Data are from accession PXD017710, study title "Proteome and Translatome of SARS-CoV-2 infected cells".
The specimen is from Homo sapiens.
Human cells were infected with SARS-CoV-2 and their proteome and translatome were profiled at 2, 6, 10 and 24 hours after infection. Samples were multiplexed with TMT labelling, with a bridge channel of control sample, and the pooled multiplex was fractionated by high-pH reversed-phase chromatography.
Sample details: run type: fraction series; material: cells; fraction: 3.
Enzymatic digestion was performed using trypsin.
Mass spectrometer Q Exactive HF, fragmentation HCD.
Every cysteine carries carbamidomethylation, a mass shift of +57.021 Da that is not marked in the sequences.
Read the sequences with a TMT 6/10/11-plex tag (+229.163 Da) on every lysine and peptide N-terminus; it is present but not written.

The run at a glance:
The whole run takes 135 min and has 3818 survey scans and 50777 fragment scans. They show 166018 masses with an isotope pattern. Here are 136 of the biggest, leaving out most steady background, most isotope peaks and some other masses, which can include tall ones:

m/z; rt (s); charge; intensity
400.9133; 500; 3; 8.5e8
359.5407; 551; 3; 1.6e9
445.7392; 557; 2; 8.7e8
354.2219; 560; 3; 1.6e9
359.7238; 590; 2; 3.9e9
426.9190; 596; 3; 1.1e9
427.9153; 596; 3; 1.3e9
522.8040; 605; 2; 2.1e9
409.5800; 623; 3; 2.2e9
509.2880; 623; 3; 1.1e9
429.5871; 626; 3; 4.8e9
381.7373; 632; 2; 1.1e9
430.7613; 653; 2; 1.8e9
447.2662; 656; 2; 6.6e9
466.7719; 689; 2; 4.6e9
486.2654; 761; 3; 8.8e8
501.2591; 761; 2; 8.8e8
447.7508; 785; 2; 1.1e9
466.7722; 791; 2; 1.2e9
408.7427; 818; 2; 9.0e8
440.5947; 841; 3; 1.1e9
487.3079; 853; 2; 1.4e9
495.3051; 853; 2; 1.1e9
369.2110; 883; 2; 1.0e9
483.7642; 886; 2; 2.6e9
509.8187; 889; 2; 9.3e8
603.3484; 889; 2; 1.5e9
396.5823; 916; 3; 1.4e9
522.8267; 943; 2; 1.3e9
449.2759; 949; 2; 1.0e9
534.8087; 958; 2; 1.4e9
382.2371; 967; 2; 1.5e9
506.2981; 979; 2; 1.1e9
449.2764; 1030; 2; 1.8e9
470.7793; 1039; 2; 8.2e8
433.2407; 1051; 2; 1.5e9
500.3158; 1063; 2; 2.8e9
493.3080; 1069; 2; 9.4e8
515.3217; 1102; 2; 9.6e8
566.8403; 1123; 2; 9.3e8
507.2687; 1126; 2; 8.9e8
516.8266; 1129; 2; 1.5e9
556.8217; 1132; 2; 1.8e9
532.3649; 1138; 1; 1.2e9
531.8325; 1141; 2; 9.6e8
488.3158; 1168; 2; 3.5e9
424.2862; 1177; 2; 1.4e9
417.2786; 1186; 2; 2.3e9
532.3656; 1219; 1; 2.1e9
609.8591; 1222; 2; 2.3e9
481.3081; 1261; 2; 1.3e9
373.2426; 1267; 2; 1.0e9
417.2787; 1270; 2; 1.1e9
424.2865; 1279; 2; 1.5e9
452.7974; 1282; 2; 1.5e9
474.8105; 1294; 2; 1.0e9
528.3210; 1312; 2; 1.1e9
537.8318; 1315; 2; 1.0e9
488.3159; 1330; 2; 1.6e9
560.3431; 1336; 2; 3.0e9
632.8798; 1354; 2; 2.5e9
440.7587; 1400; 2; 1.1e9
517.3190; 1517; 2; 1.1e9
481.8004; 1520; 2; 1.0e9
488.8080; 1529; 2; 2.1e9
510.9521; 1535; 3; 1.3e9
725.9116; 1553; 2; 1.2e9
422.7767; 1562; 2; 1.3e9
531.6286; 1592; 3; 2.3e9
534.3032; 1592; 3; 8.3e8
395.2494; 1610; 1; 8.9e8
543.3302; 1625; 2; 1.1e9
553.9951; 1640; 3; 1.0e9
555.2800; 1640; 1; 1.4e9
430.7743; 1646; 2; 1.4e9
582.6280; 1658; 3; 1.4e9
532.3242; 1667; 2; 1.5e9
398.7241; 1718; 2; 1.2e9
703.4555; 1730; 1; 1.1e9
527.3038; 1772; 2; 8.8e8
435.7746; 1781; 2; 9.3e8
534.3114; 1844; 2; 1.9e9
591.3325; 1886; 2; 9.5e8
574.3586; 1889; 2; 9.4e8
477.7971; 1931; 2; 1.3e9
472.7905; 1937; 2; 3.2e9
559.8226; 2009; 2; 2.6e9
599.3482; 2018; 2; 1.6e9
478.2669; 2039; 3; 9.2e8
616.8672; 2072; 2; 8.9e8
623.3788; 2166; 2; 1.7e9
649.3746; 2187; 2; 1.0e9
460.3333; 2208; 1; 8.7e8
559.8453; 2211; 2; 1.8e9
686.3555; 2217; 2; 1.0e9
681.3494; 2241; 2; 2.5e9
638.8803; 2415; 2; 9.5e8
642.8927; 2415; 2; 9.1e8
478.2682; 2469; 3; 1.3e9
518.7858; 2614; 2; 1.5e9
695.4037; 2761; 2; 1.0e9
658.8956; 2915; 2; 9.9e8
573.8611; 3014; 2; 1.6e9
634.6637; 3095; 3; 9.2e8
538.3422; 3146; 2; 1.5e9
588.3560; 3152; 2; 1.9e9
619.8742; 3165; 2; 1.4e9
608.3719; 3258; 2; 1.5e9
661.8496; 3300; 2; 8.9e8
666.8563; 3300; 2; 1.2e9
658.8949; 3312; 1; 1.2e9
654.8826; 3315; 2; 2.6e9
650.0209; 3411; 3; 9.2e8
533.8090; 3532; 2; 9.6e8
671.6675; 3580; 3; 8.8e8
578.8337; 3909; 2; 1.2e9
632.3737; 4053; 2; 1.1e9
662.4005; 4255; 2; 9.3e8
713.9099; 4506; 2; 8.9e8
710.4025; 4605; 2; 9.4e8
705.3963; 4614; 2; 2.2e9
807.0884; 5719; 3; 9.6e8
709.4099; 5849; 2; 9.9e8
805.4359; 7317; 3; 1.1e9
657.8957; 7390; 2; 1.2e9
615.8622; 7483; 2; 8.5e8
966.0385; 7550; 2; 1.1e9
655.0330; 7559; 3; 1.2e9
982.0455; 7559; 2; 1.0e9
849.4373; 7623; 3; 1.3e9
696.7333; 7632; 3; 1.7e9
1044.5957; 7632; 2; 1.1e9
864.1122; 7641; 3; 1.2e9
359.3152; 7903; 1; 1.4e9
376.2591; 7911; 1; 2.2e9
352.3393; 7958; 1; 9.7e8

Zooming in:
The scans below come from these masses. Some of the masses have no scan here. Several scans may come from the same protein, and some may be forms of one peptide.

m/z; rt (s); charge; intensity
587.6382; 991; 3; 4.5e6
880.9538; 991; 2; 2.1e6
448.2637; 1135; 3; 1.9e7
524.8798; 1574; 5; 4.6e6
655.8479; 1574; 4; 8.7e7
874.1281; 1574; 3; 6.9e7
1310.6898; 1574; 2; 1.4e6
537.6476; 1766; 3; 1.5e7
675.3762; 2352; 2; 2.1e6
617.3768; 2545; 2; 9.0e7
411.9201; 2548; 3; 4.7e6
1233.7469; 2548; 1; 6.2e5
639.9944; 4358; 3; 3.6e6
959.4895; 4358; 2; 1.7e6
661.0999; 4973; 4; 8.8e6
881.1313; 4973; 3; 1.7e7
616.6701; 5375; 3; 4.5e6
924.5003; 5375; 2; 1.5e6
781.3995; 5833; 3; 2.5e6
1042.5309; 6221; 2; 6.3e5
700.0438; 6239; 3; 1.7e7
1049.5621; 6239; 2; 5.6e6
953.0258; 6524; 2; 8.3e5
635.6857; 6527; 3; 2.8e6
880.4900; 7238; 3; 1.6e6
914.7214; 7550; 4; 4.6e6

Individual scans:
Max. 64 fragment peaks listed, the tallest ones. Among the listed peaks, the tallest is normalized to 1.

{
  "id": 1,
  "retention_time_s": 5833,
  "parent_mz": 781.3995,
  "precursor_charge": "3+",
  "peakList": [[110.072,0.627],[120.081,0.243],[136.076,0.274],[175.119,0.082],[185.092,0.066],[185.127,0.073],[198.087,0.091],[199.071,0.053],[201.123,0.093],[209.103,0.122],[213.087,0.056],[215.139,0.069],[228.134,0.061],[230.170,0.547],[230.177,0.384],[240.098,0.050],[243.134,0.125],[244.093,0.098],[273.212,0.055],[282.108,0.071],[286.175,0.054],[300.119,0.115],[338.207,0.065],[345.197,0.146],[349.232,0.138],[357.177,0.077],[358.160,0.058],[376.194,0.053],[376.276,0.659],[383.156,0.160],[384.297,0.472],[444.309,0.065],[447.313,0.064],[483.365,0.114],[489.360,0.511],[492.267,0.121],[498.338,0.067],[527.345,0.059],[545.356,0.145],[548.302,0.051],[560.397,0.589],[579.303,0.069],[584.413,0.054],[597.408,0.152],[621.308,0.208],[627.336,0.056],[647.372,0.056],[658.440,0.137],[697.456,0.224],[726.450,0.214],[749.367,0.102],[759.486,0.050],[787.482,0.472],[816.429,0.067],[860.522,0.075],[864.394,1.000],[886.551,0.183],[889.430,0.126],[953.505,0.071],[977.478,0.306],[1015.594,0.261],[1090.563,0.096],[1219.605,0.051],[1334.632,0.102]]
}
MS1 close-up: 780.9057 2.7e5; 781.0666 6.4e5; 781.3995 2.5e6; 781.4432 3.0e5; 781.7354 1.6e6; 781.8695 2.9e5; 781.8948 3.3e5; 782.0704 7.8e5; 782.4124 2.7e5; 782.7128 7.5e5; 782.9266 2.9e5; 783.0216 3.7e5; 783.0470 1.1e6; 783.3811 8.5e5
Annotated peaks: {"y1 +K": 376.28, "y2 +I": 489.36, "y3 +A": 560.40, "y4 +H": 697.46, "y4²⁺": 349.23, "y5 +Y": 860.52, "b1 +D": 345.20, "b2 +F": 492.27, "b3 +E": 621.31, "b4 +Q": 749.37, "b5 +D": 864.39, "b6 +I": 977.48, "b7 +L": 1090.56, "b8 +E": 1219.61, "b9 +D": 1334.63, "AI internal": 185.13, "HA internal": 209.10, "LE-CO internal": 215.14, "LE internal": 243.13, "QD internal": 244.09, "QDI internal": 357.18, "LED internal": 358.16, "imm. H": 110.07, "imm. F": 120.08, "imm. Y": 136.08, "intact tag": 230.17}
Candidate sequences:
  DFEQDILEDM[Oxidation]YHAIK as its M+1 isotope 99%

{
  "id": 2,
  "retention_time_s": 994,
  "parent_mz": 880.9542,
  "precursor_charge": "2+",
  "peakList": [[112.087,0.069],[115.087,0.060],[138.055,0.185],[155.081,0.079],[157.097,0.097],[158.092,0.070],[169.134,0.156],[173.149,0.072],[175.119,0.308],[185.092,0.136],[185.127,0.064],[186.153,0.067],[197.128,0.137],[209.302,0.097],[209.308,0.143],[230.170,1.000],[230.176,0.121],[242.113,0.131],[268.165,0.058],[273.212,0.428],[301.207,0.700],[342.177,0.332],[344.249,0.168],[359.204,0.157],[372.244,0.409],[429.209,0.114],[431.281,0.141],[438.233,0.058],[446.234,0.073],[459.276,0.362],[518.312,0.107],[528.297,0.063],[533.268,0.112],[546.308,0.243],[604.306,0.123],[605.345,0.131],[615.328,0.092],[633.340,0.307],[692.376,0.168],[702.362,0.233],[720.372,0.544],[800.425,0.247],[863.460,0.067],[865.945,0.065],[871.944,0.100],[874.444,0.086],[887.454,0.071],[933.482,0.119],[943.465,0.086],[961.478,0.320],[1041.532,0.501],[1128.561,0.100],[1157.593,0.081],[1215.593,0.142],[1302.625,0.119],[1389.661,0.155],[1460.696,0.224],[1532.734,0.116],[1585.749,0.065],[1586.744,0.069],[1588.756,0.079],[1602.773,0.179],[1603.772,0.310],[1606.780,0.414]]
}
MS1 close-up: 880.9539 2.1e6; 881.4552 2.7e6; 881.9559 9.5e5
Annotated peaks: {"y1 +R": 175.12, "y3 +PS": 359.20, "y4 +S": 446.23, "y5 +S": 533.27, "y6 +A": 604.31, "y8 +PV": 800.43, "y9 +S": 887.45, "y11 +PG": 1041.53, "y12 +S": 1128.56, "y13 +S": 1215.59, "y14 +S": 1302.63, "y15 +S": 1389.66, "y16 +A": 1460.70, "b1 +A": 301.21, "b2 +A": 372.24, "b3 +S": 459.28, "b4 +S": 546.31, "b5 +S": 633.34, "b6 +S": 720.37, "b8 +PG": 874.44, "b9 +S": 961.48, "b11 +PV": 1157.59, "y1-NH3": 158.09, "y3-NH3": 342.18, "y4-NH3": 429.21, "b4-H2O": 528.30, "b5-H2O": 615.33, "b6-H2O": 702.36, "b9-H2O": 943.47, "a1": 273.21, "a2": 344.25, "a3": 431.28, "a4": 518.31, "a5": 605.35, "a6": 692.38, "a9": 933.48, "precursor-H2O²⁺": 871.94, "PG internal": 155.08, "SP-CO internal": 157.10, "PV-CO internal": 169.13, "SP internal": 185.09, "PV internal": 197.13, "SPG internal": 242.11, "PVA internal": 268.17, "PGSPV internal": 438.23, "imm. R-NH3": 112.09, "intact tag": 230.17}
Candidate sequences:
  AASSSSPGSPVASSPSR 99%

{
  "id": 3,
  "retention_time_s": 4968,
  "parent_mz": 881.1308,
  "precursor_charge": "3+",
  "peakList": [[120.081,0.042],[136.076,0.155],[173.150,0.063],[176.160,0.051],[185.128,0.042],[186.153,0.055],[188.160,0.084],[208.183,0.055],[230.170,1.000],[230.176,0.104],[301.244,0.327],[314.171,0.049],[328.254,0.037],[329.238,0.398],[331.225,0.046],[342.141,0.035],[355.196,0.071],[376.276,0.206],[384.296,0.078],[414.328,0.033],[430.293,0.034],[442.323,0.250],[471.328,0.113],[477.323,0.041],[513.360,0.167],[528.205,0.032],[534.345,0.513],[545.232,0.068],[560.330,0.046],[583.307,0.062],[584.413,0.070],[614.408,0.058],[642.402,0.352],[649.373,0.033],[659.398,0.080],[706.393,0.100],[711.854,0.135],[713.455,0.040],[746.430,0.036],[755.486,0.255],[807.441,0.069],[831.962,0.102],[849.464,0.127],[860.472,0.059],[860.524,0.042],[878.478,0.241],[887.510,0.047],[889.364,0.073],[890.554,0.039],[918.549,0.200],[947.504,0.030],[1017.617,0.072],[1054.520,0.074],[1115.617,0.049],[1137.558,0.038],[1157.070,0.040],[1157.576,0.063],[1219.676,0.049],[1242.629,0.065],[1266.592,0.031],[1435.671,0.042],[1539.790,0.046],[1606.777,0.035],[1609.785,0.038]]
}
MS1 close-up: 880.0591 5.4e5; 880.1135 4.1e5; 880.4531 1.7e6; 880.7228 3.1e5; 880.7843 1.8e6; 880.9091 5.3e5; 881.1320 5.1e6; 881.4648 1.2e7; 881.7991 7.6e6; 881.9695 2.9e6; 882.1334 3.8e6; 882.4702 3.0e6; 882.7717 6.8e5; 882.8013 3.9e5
Annotated peaks: {"y1 +K": 376.28, "y2 +T": 477.32, "y3 +G": 534.35, "y4 +D": 649.37, "y5 +G": 706.39, "y6 +T": 807.44, "y7 +A": 878.48, "y10 +GSD": 1137.56, "y11 +E": 1266.59, "y12²⁺ +R": 711.85, "y20²⁺": 1157.07, "b1 +V": 329.24, "b2 +L": 442.32, "b3 +A": 513.36, "b4 +E": 642.40, "b5 +L": 755.49, "b6 +Y": 918.55, "b7 +V": 1017.62, "b9 +SD": 1219.68, "b18²⁺": 1054.52, "y7-H2O": 860.47, "a1": 301.24, "a2": 414.33, "a4": 614.41, "a6": 890.55, "LA internal": 185.13, "LAE internal": 314.17, "imm. Y": 136.08, "intact tag": 230.17, "y20²⁺+i": 1157.58}
Candidate sequences:
  VLAELYVSDREGSDATGDGTK 99%

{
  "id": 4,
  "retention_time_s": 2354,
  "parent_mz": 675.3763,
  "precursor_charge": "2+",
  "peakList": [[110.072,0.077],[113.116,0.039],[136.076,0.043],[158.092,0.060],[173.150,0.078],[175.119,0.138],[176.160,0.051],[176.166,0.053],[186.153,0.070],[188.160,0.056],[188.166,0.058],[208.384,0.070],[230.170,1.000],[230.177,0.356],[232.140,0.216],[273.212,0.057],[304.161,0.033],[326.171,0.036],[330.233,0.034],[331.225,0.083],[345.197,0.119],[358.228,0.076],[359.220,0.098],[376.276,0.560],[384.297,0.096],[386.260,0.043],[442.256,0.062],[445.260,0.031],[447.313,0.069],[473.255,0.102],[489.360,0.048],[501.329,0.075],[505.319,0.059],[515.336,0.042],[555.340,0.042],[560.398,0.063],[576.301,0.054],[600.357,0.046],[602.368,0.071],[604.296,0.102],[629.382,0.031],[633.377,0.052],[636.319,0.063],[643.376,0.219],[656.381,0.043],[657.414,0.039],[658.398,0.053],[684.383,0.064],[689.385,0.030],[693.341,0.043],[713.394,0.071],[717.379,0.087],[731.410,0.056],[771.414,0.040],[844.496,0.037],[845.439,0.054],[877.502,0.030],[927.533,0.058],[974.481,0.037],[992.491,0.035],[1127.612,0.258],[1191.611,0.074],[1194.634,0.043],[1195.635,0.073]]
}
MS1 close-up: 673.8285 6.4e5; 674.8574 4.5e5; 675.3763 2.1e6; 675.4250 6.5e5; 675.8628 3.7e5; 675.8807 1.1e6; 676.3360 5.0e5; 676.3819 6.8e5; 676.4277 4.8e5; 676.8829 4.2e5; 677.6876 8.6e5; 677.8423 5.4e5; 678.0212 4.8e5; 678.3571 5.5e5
Annotated peaks: {"y1 +K": 376.28, "y2 +E": 505.32, "y3 +Q": 633.38, "y5 +ML": 877.50, "b1 +D": 345.20, "b2 +Q": 473.26, "b3 +M": 604.30, "b4 +L": 717.38, "b5 +Q": 845.44, "b6 +E": 974.48, "a2": 445.26, "a3": 576.30, "a4": 689.39, "intact tag": 230.17}
Candidate sequences:
  DQMLQEK 99%

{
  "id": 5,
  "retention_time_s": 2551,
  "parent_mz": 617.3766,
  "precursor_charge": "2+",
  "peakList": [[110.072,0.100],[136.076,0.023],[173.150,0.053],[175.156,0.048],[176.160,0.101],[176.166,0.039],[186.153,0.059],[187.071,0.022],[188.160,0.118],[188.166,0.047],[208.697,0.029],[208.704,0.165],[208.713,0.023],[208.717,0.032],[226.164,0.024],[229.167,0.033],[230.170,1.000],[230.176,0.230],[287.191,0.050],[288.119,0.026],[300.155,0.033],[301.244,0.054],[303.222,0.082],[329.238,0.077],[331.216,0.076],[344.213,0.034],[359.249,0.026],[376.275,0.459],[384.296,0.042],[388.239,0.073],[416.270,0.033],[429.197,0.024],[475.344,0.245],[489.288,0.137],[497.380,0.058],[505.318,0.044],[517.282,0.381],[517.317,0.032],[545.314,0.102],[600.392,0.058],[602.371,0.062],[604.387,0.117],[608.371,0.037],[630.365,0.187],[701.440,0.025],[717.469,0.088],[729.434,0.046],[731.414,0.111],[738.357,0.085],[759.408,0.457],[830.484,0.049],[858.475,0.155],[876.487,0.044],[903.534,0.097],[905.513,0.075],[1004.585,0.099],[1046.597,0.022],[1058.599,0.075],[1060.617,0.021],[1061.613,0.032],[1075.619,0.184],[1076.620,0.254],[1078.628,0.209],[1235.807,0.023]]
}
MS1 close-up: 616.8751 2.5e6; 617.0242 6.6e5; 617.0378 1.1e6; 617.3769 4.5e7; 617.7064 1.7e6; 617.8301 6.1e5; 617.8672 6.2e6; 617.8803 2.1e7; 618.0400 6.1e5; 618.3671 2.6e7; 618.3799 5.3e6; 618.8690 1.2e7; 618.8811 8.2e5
Annotated peaks: {"y1 +K": 376.28, "y2 +V": 475.34, "y3 +E": 604.39, "y4 +L": 717.47, "y6 +GE": 903.53, "b1 +T": 331.22, "b2 +G": 388.24, "b3 +E": 517.28, "b4 +L": 630.37, "b5 +E": 759.41, "b6 +V": 858.48, "y1-NH3": 359.25, "a1": 303.22, "a3": 489.29, "a4": 602.37, "a5": 731.41, "a6": 830.48, "precursor-H2O²⁺": 608.37, "GEL internal": 300.16, "GELE internal": 429.20, "intact tag": 230.17}
Candidate sequences:
  TGELEVK 99%

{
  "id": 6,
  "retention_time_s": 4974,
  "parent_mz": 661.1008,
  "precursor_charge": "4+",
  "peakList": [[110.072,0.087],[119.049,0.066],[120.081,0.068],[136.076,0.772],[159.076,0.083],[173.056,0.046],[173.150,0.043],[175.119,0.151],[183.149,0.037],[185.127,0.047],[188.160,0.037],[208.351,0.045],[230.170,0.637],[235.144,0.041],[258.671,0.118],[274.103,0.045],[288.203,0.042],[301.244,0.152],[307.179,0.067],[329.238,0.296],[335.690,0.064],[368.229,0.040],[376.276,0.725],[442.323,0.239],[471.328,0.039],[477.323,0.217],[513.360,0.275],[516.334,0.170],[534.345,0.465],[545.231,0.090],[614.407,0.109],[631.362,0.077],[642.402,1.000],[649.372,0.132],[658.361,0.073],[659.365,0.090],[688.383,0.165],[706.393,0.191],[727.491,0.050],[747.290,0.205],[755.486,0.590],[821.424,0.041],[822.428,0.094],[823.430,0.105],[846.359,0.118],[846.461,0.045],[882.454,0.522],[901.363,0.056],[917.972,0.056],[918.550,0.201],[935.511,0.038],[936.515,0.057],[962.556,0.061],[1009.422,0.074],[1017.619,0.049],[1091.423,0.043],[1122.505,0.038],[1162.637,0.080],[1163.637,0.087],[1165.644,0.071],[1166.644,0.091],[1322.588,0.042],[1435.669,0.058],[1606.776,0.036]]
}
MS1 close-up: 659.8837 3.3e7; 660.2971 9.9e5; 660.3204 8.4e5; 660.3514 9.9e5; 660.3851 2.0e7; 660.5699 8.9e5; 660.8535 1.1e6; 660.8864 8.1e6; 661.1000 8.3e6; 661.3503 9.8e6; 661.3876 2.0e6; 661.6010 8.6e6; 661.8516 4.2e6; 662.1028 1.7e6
The same neutral mass as scan 3, in a different charge state and at about the same time. Shared peaks include scan 3's b5, b6, b7, y1, y2, y3, y4 and y5.
Annotated peaks: {"y1 +K": 376.28, "y2 +T": 477.32, "y3 +G": 534.35, "y4 +D": 649.37, "y5 +G": 706.39, "b1 +V": 329.24, "b2 +L": 442.32, "b3 +A": 513.36, "b4 +E": 642.40, "b5 +L": 755.49, "b6 +Y": 918.55, "b7 +V": 1017.62, "b14²⁺": 882.45, "b15²⁺ +A": 917.97, "y3-H2O": 516.33, "y3-H2O²⁺": 258.67, "y4-H2O": 631.36, "a1": 301.24, "a4": 614.41, "a5": 727.49, "TG internal": 159.08, "GD internal": 173.06, "LA internal": 185.13, "EGS internal": 274.10, "imm. Y": 136.08, "intact tag": 230.17}
Candidate sequences:
  VLAELYVSDREGSDATGDGTK 99%

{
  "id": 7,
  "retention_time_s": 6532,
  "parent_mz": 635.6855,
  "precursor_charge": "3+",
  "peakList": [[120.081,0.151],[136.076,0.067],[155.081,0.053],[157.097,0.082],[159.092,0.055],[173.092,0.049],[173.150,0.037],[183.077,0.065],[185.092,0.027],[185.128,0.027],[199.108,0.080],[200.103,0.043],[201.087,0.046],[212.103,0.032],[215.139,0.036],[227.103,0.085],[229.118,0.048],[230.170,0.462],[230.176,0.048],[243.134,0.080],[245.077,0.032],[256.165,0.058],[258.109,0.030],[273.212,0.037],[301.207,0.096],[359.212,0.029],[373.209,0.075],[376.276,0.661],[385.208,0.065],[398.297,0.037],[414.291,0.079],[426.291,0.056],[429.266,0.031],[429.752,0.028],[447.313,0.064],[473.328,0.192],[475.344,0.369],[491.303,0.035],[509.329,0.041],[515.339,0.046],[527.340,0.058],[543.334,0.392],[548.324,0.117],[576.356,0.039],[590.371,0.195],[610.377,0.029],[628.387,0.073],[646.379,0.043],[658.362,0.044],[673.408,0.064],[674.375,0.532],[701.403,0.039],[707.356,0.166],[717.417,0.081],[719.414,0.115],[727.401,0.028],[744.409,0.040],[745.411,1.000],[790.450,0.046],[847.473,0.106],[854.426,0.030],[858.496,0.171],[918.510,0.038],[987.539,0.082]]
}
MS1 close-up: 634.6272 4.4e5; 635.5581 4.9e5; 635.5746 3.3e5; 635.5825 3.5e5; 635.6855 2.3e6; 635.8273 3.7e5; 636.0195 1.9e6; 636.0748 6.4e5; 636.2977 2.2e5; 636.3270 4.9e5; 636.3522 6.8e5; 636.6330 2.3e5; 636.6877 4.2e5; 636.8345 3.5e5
Annotated peaks: {"y1 +K": 376.28, "y2 +V": 475.34, "y3 +D": 590.37, "y4 +E": 719.41, "y5 +A": 790.45, "y6 +G": 847.47, "y7 +A": 918.51, "b1 +A": 301.21, "b2 +L": 414.29, "b3 +E": 543.33, "b4 +M": 674.38, "b5 +A": 745.41, "b6 +I": 858.50, "b7 +E": 987.54, "y4-H2O": 701.40, "b5-H2O": 727.40, "a1": 273.21, "a3": 515.34, "a4": 646.38, "a5": 717.42, "EA-CO internal": 173.09, "EA-H2O internal": 183.08, "AI internal": 185.13, "AGA internal": 200.10, "EA internal": 201.09, "LE-CO internal": 215.14, "LE internal": 243.13, "ED internal": 245.08, "EAG internal": 258.11, "AIEA internal": 385.21, "intact tag": 230.17}
Candidate sequences:
  ALEMAIEAGAEDVK 99%

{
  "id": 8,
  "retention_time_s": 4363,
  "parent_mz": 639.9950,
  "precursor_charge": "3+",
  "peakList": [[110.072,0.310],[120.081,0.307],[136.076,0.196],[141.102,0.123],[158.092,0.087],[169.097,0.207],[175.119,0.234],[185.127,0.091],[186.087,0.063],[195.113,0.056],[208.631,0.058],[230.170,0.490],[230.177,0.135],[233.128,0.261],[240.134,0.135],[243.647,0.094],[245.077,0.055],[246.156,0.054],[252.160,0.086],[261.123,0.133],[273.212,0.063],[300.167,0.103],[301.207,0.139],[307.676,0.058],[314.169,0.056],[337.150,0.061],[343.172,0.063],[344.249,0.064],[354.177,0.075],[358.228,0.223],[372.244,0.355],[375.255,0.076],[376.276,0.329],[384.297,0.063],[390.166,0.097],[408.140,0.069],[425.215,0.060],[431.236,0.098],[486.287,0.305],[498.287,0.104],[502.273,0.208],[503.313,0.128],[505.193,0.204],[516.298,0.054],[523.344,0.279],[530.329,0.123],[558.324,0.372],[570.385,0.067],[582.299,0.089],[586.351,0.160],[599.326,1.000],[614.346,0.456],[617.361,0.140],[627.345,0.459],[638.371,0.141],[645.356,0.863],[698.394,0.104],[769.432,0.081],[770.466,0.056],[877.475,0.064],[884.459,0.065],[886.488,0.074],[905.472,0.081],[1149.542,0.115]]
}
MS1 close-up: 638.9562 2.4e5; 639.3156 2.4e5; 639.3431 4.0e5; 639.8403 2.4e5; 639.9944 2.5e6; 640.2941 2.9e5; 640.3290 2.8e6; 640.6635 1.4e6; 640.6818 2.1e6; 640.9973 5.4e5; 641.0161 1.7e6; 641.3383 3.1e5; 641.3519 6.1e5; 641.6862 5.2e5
Annotated peaks: {"y1 +R": 175.12, "y2 +A": 246.16, "y4 +AN": 431.24, "y5 +A": 502.27, "y6 +P": 599.33, "y6²⁺": 300.17, "y7 +V": 698.39, "y8 +A": 769.43, "y9 +D": 884.46, "b1 +A": 301.21, "b2 +A": 372.24, "b3 +W": 558.32, "b4 +S": 645.36, "b6 +PY": 905.47, "b8 +ED": 1149.54, "y1-NH3": 158.09, "y3-NH3": 343.17, "y6-NH3": 582.30, "b4-H2O": 627.35, "a1": 273.21, "a2": 344.25, "a3": 530.33, "a4": 617.36, "a6": 877.48, "PA-CO internal": 141.10, "PA internal": 169.10, "AN internal": 186.09, "PY-CO internal": 233.13, "PAA internal": 240.13, "ED internal": 245.08, "PY internal": 261.12, "PAAN internal": 354.18, "PYE internal": 390.17, "YED internal": 408.14, "PAANA internal": 425.22, "PYED internal": 505.19, "imm. Y": 136.08, "intact tag": 230.17}
Candidate sequences:
  AAWSPYEDAVPAANAR 99%

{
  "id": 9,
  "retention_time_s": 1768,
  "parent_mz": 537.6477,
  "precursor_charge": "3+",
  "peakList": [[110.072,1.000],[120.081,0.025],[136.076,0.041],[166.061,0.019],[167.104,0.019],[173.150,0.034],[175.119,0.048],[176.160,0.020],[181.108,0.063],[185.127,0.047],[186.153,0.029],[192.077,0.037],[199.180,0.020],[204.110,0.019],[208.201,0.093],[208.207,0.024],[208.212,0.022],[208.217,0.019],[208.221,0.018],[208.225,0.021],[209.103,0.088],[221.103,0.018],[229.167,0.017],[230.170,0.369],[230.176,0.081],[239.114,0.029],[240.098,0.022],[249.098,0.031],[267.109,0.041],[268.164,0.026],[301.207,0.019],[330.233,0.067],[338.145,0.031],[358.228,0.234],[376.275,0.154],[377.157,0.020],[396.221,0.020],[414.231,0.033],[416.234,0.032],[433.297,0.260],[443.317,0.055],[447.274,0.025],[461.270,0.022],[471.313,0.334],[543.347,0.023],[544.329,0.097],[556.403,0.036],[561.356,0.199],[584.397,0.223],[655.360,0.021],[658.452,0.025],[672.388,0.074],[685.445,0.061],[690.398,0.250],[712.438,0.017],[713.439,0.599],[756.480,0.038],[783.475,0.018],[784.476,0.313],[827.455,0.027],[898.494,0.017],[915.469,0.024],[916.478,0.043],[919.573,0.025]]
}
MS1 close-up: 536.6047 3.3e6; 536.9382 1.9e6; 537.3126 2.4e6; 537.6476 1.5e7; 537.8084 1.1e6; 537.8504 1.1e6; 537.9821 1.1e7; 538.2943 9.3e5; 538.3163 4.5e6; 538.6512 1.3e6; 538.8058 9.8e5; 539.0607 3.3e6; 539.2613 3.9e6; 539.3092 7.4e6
Annotated peaks: {"y1 +K": 376.28, "y2 +G": 433.30, "y3 +Q": 561.36, "y4 +E": 690.40, "y5 +H": 827.46, "y5²⁺": 414.23, "y6 +A": 898.49, "b1 +Q": 358.23, "b2 +L": 471.31, "b3 +I": 584.40, "b4 +E": 713.44, "b5 +A": 784.48, "b6²⁺ +H": 461.27, "y3-H2O": 543.35, "y3-NH3": 544.33, "y4-H2O": 672.39, "a1": 330.23, "a2": 443.32, "a3": 556.40, "a4": 685.45, "a5": 756.48, "AH-CO internal": 181.11, "AH internal": 209.10, "HE-CO internal": 239.11, "HE-H2O internal": 249.10, "HE internal": 267.11, "EAH internal": 338.15, "imm. H": 110.07, "intact tag": 230.17}
Candidate sequences:
  QLIEAHEQGK 99%

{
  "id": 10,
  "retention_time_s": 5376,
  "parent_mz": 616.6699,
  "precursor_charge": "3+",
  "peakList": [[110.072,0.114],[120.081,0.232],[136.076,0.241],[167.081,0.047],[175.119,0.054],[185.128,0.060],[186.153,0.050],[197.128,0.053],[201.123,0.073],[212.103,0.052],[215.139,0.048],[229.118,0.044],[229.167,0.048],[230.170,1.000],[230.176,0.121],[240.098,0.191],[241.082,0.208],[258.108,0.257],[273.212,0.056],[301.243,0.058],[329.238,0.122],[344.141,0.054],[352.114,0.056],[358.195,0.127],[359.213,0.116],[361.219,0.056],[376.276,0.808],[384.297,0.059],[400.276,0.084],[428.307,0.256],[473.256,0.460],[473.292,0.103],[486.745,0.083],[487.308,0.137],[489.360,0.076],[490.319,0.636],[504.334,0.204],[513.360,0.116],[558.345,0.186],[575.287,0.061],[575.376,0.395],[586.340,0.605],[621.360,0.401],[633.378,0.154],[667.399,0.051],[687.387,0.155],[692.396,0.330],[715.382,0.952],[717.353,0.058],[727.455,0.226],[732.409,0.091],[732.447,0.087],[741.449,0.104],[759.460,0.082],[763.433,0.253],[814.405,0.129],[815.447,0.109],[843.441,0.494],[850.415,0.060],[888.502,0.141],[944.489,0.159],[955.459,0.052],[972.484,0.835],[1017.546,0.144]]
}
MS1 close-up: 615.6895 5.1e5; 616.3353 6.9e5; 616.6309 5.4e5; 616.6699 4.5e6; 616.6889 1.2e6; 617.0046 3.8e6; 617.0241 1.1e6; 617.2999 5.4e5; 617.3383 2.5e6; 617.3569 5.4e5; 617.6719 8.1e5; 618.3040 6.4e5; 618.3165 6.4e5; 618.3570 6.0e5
Annotated peaks: {"y1 +K": 376.28, "y2 +N": 490.32, "y3 +M": 621.36, "y4 +A": 692.40, "y5 +A": 763.43, "b1 +E": 359.21, "b2 +N": 473.26, "b3 +L": 586.34, "b4 +E": 715.38, "b5 +Q": 843.44, "b6 +E": 972.48, "y2-NH3": 473.29, "b6-NH3": 955.46, "a3": 558.35, "a4": 687.39, "a5": 815.45, "a6": 944.49, "IA internal": 185.13, "EQ-H2O internal": 240.10, "EQ internal": 258.11, "intact tag": 230.17}
Candidate sequences:
  ENLEQEIAAMNK 99%

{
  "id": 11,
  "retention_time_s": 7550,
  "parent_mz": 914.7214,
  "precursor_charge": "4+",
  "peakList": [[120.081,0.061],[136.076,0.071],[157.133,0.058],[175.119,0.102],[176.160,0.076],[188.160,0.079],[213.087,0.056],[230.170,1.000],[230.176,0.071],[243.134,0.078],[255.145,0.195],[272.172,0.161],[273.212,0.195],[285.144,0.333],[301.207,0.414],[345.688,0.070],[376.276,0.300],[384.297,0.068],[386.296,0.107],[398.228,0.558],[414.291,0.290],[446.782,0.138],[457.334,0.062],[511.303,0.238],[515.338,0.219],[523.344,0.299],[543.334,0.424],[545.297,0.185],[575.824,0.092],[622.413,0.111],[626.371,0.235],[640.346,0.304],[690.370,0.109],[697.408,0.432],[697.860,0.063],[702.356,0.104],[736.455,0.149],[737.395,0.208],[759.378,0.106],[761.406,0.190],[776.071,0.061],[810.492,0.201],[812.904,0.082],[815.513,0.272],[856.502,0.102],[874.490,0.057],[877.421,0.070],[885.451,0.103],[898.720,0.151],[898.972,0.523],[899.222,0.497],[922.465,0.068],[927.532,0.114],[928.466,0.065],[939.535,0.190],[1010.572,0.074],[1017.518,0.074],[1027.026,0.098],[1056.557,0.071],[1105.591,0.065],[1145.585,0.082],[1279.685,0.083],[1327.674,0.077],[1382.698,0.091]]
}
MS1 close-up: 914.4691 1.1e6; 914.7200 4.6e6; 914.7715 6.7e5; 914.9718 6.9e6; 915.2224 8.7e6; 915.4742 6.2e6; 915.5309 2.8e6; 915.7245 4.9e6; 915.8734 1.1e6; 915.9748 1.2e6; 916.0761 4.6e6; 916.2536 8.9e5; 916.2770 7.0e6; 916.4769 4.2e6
Against scan 7, this peptide measures about 1750.82 Da heavier. Shared peaks include that scan's b1, b2, b3 and y1.
Annotated peaks: {"y1 +K": 376.28, "y2 +F": 523.34, "y3 +V": 622.41, "y4 +N": 736.46, "y5²⁺ +R": 446.78, "y6²⁺ +E": 511.30, "y7²⁺ +E": 575.82, "y8 +E": 1279.69, "y8²⁺": 640.35, "y9²⁺ +D": 697.86, "y11²⁺ +TE": 812.90, "y12²⁺ +E": 877.42, "y14²⁺ +VK": 1105.59, "y14³⁺": 737.40, "b1 +A": 301.21, "b2 +L": 414.29, "b3 +E": 543.33, "b4 +M[Oxidation]": 690.37, "b5 +A": 761.41, "b6 +I": 874.49, "y20-H2O²⁺": 1382.70, "b4-CH4SO": 626.37, "b5-CH4SO": 697.41, "b6-CH4SO": 810.49, "b7-CH4SO": 939.54, "b8-CH4SO": 1010.57, "b8-H2O": 1056.56, "a1": 273.21, "a2": 386.30, "a3": 515.34, "precursor-CH4SO⁴⁺": 898.72, "imm. F": 120.08, "intact tag": 230.17, "precursor-CH4SO⁴⁺+i": 898.97, "precursor-CH4SO⁴⁺+2i": 899.22}
Candidate sequences:
  ALEM[Oxidation]AIEAGAEDVKETEDEEERNVFK 99%

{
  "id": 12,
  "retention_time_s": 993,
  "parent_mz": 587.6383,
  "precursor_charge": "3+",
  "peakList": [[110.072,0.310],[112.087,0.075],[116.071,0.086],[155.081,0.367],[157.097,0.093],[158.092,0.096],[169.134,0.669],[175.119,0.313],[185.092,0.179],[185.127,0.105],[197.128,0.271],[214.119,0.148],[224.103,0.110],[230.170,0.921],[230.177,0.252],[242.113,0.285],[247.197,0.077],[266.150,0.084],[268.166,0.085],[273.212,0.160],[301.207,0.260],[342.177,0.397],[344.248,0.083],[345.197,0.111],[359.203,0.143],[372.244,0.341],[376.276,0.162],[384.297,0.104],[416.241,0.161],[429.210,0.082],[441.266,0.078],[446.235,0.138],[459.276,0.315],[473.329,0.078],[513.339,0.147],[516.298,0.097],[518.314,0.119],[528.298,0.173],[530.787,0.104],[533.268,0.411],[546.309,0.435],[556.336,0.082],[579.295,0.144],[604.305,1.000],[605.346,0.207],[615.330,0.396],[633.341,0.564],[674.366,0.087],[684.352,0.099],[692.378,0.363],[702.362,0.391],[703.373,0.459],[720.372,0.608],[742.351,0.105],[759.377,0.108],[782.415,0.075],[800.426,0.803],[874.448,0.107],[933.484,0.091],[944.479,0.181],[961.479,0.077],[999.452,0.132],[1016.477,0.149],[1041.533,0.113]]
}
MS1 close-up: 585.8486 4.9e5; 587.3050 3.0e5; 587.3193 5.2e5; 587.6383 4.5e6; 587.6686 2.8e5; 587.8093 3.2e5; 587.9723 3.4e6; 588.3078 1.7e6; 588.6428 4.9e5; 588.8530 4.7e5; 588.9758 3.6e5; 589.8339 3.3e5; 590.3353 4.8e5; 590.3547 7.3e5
Same neutral mass as scan 2, in a different charge state and at about the same time. Shared peaks include scan 2's b9, y1, y3, y4, y5, y6, y8 and y11.
Annotated peaks: {"y1 +R": 175.12, "y3 +PS": 359.20, "y4 +S": 446.24, "y5 +S": 533.27, "y6 +A": 604.31, "y7 +V": 703.37, "y8 +P": 800.43, "y10 +GS": 944.48, "y11 +P": 1041.53, "b1 +A": 301.21, "b2 +A": 372.24, "b3 +S": 459.28, "b4 +S": 546.31, "b5 +S": 633.34, "b6 +S": 720.37, "b8 +PG": 874.45, "b9 +S": 961.48, "y1-NH3": 158.09, "y3-NH3": 342.18, "y4-NH3": 429.21, "y8-H2O": 782.42, "b3-H2O": 441.27, "b4-H2O": 528.30, "b5-H2O": 615.33, "b6-H2O": 702.36, "a1": 273.21, "a2": 344.25, "a4": 518.31, "a5": 605.35, "a6": 692.38, "a9": 933.48, "PG internal": 155.08, "SP-CO internal": 157.10, "PV-CO internal": 169.13, "SP internal": 185.09, "PV internal": 197.13, "SPG-H2O internal": 224.10, "SPG internal": 242.11, "PVA internal": 268.17, "imm. R-NH3": 112.09, "intact tag": 230.17}
Candidate sequences:
  AASSSSPGSPVASSPSR 99%

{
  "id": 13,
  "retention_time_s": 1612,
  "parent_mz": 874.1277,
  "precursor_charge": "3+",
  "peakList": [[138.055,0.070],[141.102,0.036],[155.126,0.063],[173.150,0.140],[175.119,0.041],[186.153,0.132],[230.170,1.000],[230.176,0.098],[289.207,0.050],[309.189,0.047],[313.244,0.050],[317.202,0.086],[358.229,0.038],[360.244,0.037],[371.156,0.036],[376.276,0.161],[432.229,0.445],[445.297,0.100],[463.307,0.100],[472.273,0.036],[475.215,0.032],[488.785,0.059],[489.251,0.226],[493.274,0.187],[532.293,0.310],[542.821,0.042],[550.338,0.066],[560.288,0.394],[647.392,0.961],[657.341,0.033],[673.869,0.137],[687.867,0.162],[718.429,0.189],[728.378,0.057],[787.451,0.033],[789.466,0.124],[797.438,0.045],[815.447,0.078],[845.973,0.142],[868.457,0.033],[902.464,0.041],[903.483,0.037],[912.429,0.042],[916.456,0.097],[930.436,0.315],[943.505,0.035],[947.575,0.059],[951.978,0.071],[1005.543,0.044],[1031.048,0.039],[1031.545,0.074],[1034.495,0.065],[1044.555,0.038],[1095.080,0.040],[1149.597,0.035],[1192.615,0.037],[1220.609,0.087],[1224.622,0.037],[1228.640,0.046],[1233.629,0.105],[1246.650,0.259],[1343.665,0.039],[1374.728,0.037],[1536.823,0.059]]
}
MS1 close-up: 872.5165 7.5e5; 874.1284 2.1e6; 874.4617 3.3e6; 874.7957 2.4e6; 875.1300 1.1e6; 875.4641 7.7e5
Annotated peaks: {"y1 +K": 376.28, "y2 +S": 463.31, "y3 +S": 550.34, "y4 +P": 647.39, "y5 +A": 718.43, "y6 +A": 789.47, "y8 +SE": 1005.54, "y10 +GS": 1149.60, "y11 +P": 1246.65, "y13²⁺ +SK": 845.97, "y14²⁺ +D": 903.48, "y17²⁺ +PAS": 1031.05, "y19²⁺ +GA": 1095.08, "b1 +S": 317.20, "b2 +D": 432.23, "b3 +G": 489.25, "b4 +A": 560.29, "b5 +P": 657.34, "b6 +A": 728.38, "b8 +SD": 930.44, "b10 +SK": 1374.73, "b10²⁺": 687.87, "b15²⁺": 916.46, "b16²⁺ +A": 951.98, "y2-H2O": 445.30, "y11-H2O": 1228.64, "b8-H2O": 912.43, "a1": 289.21, "a4": 532.29, "precursor-NH3³⁺": 868.46, "PASD internal": 371.16, "PASDSK internal": 815.45, "intact tag": 230.17, "y17²⁺+i": 1031.55}
Candidate sequences:
  SDGAPASDSKPGSSEAAPSSK 99%

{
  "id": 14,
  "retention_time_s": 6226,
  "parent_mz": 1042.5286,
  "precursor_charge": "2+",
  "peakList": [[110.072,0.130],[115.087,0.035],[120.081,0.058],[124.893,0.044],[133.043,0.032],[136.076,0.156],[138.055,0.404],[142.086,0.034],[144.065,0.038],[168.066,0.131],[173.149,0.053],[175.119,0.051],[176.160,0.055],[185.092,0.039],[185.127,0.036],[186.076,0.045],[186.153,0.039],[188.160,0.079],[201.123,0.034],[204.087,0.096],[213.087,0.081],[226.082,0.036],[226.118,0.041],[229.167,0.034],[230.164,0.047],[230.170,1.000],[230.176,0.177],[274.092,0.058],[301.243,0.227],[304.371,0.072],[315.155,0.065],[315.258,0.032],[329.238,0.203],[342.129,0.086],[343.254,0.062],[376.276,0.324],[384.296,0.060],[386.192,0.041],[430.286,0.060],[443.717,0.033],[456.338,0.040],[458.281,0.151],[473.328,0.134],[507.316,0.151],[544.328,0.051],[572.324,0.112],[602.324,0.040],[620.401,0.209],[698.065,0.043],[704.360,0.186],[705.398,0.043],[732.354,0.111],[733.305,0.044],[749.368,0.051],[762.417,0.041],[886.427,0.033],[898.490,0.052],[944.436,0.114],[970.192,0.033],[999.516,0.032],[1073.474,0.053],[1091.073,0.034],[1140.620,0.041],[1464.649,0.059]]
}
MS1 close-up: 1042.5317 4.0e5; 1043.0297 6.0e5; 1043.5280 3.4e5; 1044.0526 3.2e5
Annotated peaks: {"y1 +K": 376.28, "y2 +M": 507.32, "y3 +I": 620.40, "y5 +YD": 898.49, "y7 +EL": 1140.62, "b1 +V": 329.24, "b2 +E": 458.28, "b3 +N": 572.32, "b4 +C": 732.35, "b6 +PD": 944.44, "b7 +E": 1073.47, "b10 +LYD": 1464.65, "a1": 301.24, "a2": 430.29, "a3": 544.33, "a4": 704.36, "PDE internal": 342.13, "PDELYD internal": 733.31, "imm. C(cam)": 133.04, "imm. Y": 136.08, "intact tag": 230.17}
Candidate sequences:
  VENCPDELYDIMK 99%

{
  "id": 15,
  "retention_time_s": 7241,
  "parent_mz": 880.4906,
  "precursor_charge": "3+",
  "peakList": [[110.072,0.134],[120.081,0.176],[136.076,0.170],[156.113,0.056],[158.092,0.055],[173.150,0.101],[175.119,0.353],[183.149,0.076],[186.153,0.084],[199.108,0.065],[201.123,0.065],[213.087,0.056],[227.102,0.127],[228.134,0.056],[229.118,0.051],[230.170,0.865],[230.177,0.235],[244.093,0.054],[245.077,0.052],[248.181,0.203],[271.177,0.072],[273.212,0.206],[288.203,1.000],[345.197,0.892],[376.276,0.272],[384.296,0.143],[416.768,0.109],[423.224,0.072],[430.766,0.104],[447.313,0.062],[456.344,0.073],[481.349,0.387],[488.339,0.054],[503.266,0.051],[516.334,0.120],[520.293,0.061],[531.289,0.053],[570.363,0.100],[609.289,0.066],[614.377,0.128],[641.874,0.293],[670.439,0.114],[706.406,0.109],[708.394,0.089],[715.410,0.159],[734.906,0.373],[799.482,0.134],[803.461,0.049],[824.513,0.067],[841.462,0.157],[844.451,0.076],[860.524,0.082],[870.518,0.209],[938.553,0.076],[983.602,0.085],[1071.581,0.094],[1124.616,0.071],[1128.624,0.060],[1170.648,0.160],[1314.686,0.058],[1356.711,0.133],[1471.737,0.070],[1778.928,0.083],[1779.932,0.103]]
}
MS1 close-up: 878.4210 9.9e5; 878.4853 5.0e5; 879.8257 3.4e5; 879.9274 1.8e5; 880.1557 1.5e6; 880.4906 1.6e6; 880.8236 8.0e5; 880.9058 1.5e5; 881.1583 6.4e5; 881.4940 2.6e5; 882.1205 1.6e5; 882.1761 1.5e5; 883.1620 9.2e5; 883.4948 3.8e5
Annotated peaks: {"y1 +R": 175.12, "y2 +L": 288.20, "y5 +AGD": 531.29, "y7 +AI": 715.41, "y8 +E": 844.45, "y10 +NL": 1071.58, "y11 +V": 1170.65, "y13 +AD": 1356.71, "y14 +D": 1471.74, "y17 +PPL": 1778.93, "b1 +N[Deamidated]": 345.20, "b3 +GT": 503.27, "b4 +K": 860.52, "b4²⁺": 430.77, "b8²⁺": 641.87, "b10²⁺ +AD": 734.91, "b12²⁺ +VN": 841.46, "y1-NH3": 158.09, "y2-NH3": 271.18, "LD-CO internal": 201.12, "NL internal": 228.13, "LD internal": 229.12, "AGD internal": 244.09, "PPLD internal": 423.22, "GTK internal": 516.33, "PPLDAD internal": 609.29, "intact tag": 230.17, "y17+i": 1779.93}
Candidate sequences:
  N[Deamidated]GTKPPLDADVNLEAIAGDLR as its M+1 isotope 90%

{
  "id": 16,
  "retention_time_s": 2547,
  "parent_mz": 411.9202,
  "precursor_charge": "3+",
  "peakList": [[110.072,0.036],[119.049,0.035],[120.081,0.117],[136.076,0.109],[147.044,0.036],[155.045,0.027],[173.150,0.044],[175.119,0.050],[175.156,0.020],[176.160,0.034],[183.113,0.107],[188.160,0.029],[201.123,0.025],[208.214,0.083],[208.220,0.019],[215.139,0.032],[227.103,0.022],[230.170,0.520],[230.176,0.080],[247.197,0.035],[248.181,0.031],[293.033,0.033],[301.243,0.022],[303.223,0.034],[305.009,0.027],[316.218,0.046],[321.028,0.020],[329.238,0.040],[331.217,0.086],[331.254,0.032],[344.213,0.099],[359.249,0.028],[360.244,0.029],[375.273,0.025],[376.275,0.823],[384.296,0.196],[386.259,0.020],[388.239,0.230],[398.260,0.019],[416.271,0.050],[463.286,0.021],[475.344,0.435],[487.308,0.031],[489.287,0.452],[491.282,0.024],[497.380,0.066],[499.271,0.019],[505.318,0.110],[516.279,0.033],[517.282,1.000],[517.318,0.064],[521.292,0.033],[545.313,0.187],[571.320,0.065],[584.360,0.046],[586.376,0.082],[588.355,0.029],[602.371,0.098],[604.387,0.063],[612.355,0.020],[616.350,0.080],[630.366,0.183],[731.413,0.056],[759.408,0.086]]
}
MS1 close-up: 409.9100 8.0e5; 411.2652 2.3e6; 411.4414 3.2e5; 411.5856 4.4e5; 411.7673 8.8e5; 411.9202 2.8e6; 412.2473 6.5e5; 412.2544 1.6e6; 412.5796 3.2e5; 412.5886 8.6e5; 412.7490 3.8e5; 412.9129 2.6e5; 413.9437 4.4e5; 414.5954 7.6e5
The same neutral mass as scan 5, in a different charge state and at about the same time. Recurring here: that scan's b1, b2, b3, b4, b5, y1, y2 and y3.
Annotated peaks: {"y1 +K": 376.28, "y2 +V": 475.34, "y3 +E": 604.39, "b1 +T": 331.22, "b2 +G": 388.24, "b3 +E": 517.28, "b4 +L": 630.37, "b5 +E": 759.41, "y1-NH3": 359.25, "y3-H2O": 586.38, "b3-H2O": 499.27, "b4-H2O": 612.36, "a1": 303.22, "a2": 360.24, "a3": 489.29, "a4": 602.37, "a5": 731.41, "intact tag": 230.17}
Candidate sequences:
  TGELEVK 99%

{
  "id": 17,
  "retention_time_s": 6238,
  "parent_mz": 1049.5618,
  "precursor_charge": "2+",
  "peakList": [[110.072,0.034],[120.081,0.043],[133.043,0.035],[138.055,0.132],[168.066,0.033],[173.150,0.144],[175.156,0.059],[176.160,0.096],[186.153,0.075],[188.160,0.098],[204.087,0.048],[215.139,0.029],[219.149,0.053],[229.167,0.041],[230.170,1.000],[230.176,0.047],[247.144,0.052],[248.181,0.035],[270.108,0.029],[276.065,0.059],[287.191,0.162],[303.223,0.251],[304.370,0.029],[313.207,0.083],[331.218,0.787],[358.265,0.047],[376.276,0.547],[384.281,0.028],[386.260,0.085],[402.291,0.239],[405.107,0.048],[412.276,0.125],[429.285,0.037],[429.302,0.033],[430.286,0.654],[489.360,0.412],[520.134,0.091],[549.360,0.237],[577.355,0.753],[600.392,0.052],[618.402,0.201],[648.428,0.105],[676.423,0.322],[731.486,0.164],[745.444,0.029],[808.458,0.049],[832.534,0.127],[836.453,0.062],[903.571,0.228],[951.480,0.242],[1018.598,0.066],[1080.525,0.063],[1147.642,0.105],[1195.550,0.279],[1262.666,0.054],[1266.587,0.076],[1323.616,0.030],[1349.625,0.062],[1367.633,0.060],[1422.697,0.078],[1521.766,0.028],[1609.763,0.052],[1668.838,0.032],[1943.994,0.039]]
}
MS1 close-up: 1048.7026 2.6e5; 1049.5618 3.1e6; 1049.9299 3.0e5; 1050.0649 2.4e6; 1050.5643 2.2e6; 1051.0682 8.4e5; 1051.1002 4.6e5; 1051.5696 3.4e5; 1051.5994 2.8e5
Annotated peaks: {"y1 +K": 376.28, "y2 +L": 489.36, "y3 +E": 618.40, "y4 +L": 731.49, "y5 +T": 832.53, "y6 +A": 903.57, "y7 +D": 1018.60, "y8 +E": 1147.64, "y9 +D": 1262.67, "y10 +C": 1422.70, "y11 +V": 1521.77, "y12 +F": 1668.84, "b1 +T": 331.22, "b2 +V": 430.29, "b3 +F": 577.36, "b4 +V": 676.42, "b5 +C": 836.45, "b6 +D": 951.48, "b7 +E": 1080.53, "b8 +D": 1195.55, "b9 +A": 1266.59, "b10 +T": 1367.63, "b12 +LE": 1609.76, "y1-H2O": 358.27, "y3-H2O": 600.39, "b2-H2O": 412.28, "b10-H2O": 1349.63, "a1": 303.22, "a2": 402.29, "a3": 549.36, "a4": 648.43, "a5": 808.46, "TL internal": 215.14, "VF-CO internal": 219.15, "VF internal": 247.14, "CD internal": 276.07, "CDE internal": 405.11, "CDED internal": 520.13, "imm. F": 120.08, "imm. C(cam)": 133.04, "intact tag": 230.17}
Candidate sequences:
  TVFVCDEDATLELK 99%

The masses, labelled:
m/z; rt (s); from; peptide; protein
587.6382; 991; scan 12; AASSSSPGSPVASSPSR; GBF1
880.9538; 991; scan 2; AASSSSPGSPVASSPSR; GBF1
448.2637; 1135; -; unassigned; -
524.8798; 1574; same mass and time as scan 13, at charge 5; SDGAPASDSKPGSSEAAPSSK; BASP1
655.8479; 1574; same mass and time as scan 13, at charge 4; SDGAPASDSKPGSSEAAPSSK; BASP1
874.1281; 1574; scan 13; SDGAPASDSKPGSSEAAPSSK; BASP1
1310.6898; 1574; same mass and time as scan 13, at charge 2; SDGAPASDSKPGSSEAAPSSK; BASP1
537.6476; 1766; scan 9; QLIEAHEQGK; ELP3
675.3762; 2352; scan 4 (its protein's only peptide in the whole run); DQMLQEK; MRTFA (rests on one peptide)
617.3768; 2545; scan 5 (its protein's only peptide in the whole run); TGELEVK; LGALS2 (rests on one peptide)
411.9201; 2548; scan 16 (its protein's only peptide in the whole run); TGELEVK; LGALS2 (rests on one peptide)
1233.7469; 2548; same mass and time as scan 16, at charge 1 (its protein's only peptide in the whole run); TGELEVK; LGALS2 (rests on one peptide)
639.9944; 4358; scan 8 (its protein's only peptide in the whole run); AAWSPYEDAVPAANAR; FAM83F (rests on one peptide)
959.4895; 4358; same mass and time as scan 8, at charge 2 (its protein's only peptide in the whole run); AAWSPYEDAVPAANAR; FAM83F (rests on one peptide)
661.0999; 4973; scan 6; VLAELYVSDREGSDATGDGTK; NARS1
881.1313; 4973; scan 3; VLAELYVSDREGSDATGDGTK; NARS1
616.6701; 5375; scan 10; ENLEQEIAAMNK; MFN2
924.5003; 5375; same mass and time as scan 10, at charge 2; ENLEQEIAAMNK; MFN2
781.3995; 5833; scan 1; DFEQDILEDM[Oxidation]YHAIK as its M+1 isotope; GBF1
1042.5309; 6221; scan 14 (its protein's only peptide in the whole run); VENCPDELYDIMK; LYN (rests on one peptide)
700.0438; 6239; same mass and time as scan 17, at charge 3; TVFVCDEDATLELK; GNPDA1
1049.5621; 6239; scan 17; TVFVCDEDATLELK; GNPDA1
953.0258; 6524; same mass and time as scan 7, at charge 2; ALEMAIEAGAEDVK; TACO1
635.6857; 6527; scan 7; ALEMAIEAGAEDVK; TACO1
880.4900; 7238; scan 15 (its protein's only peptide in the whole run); N[Deamidated]GTKPPLDADVNLEAIAGDLR as its M+1 isotope; NVL (rests on one peptide)
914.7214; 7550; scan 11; ALEM[Oxidation]AIEAGAEDVKETEDEEERNVFK; TACO1

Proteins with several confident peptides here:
- Scans 1, 2 and 12: 2 peptides of Golgi-specific brefeldin A-resistance guanine nucleotide exchange factor 1 (GBF1, Q92538). These scans cover residues 867-881 and 1777-1793 of its 1860 residues.
- Scans 7 and 11: 2 peptides of Translational activator of cytochrome c oxidase 1 (TACO1, Q9BSH4). These scans cover residues 206-231 of its 297 residues.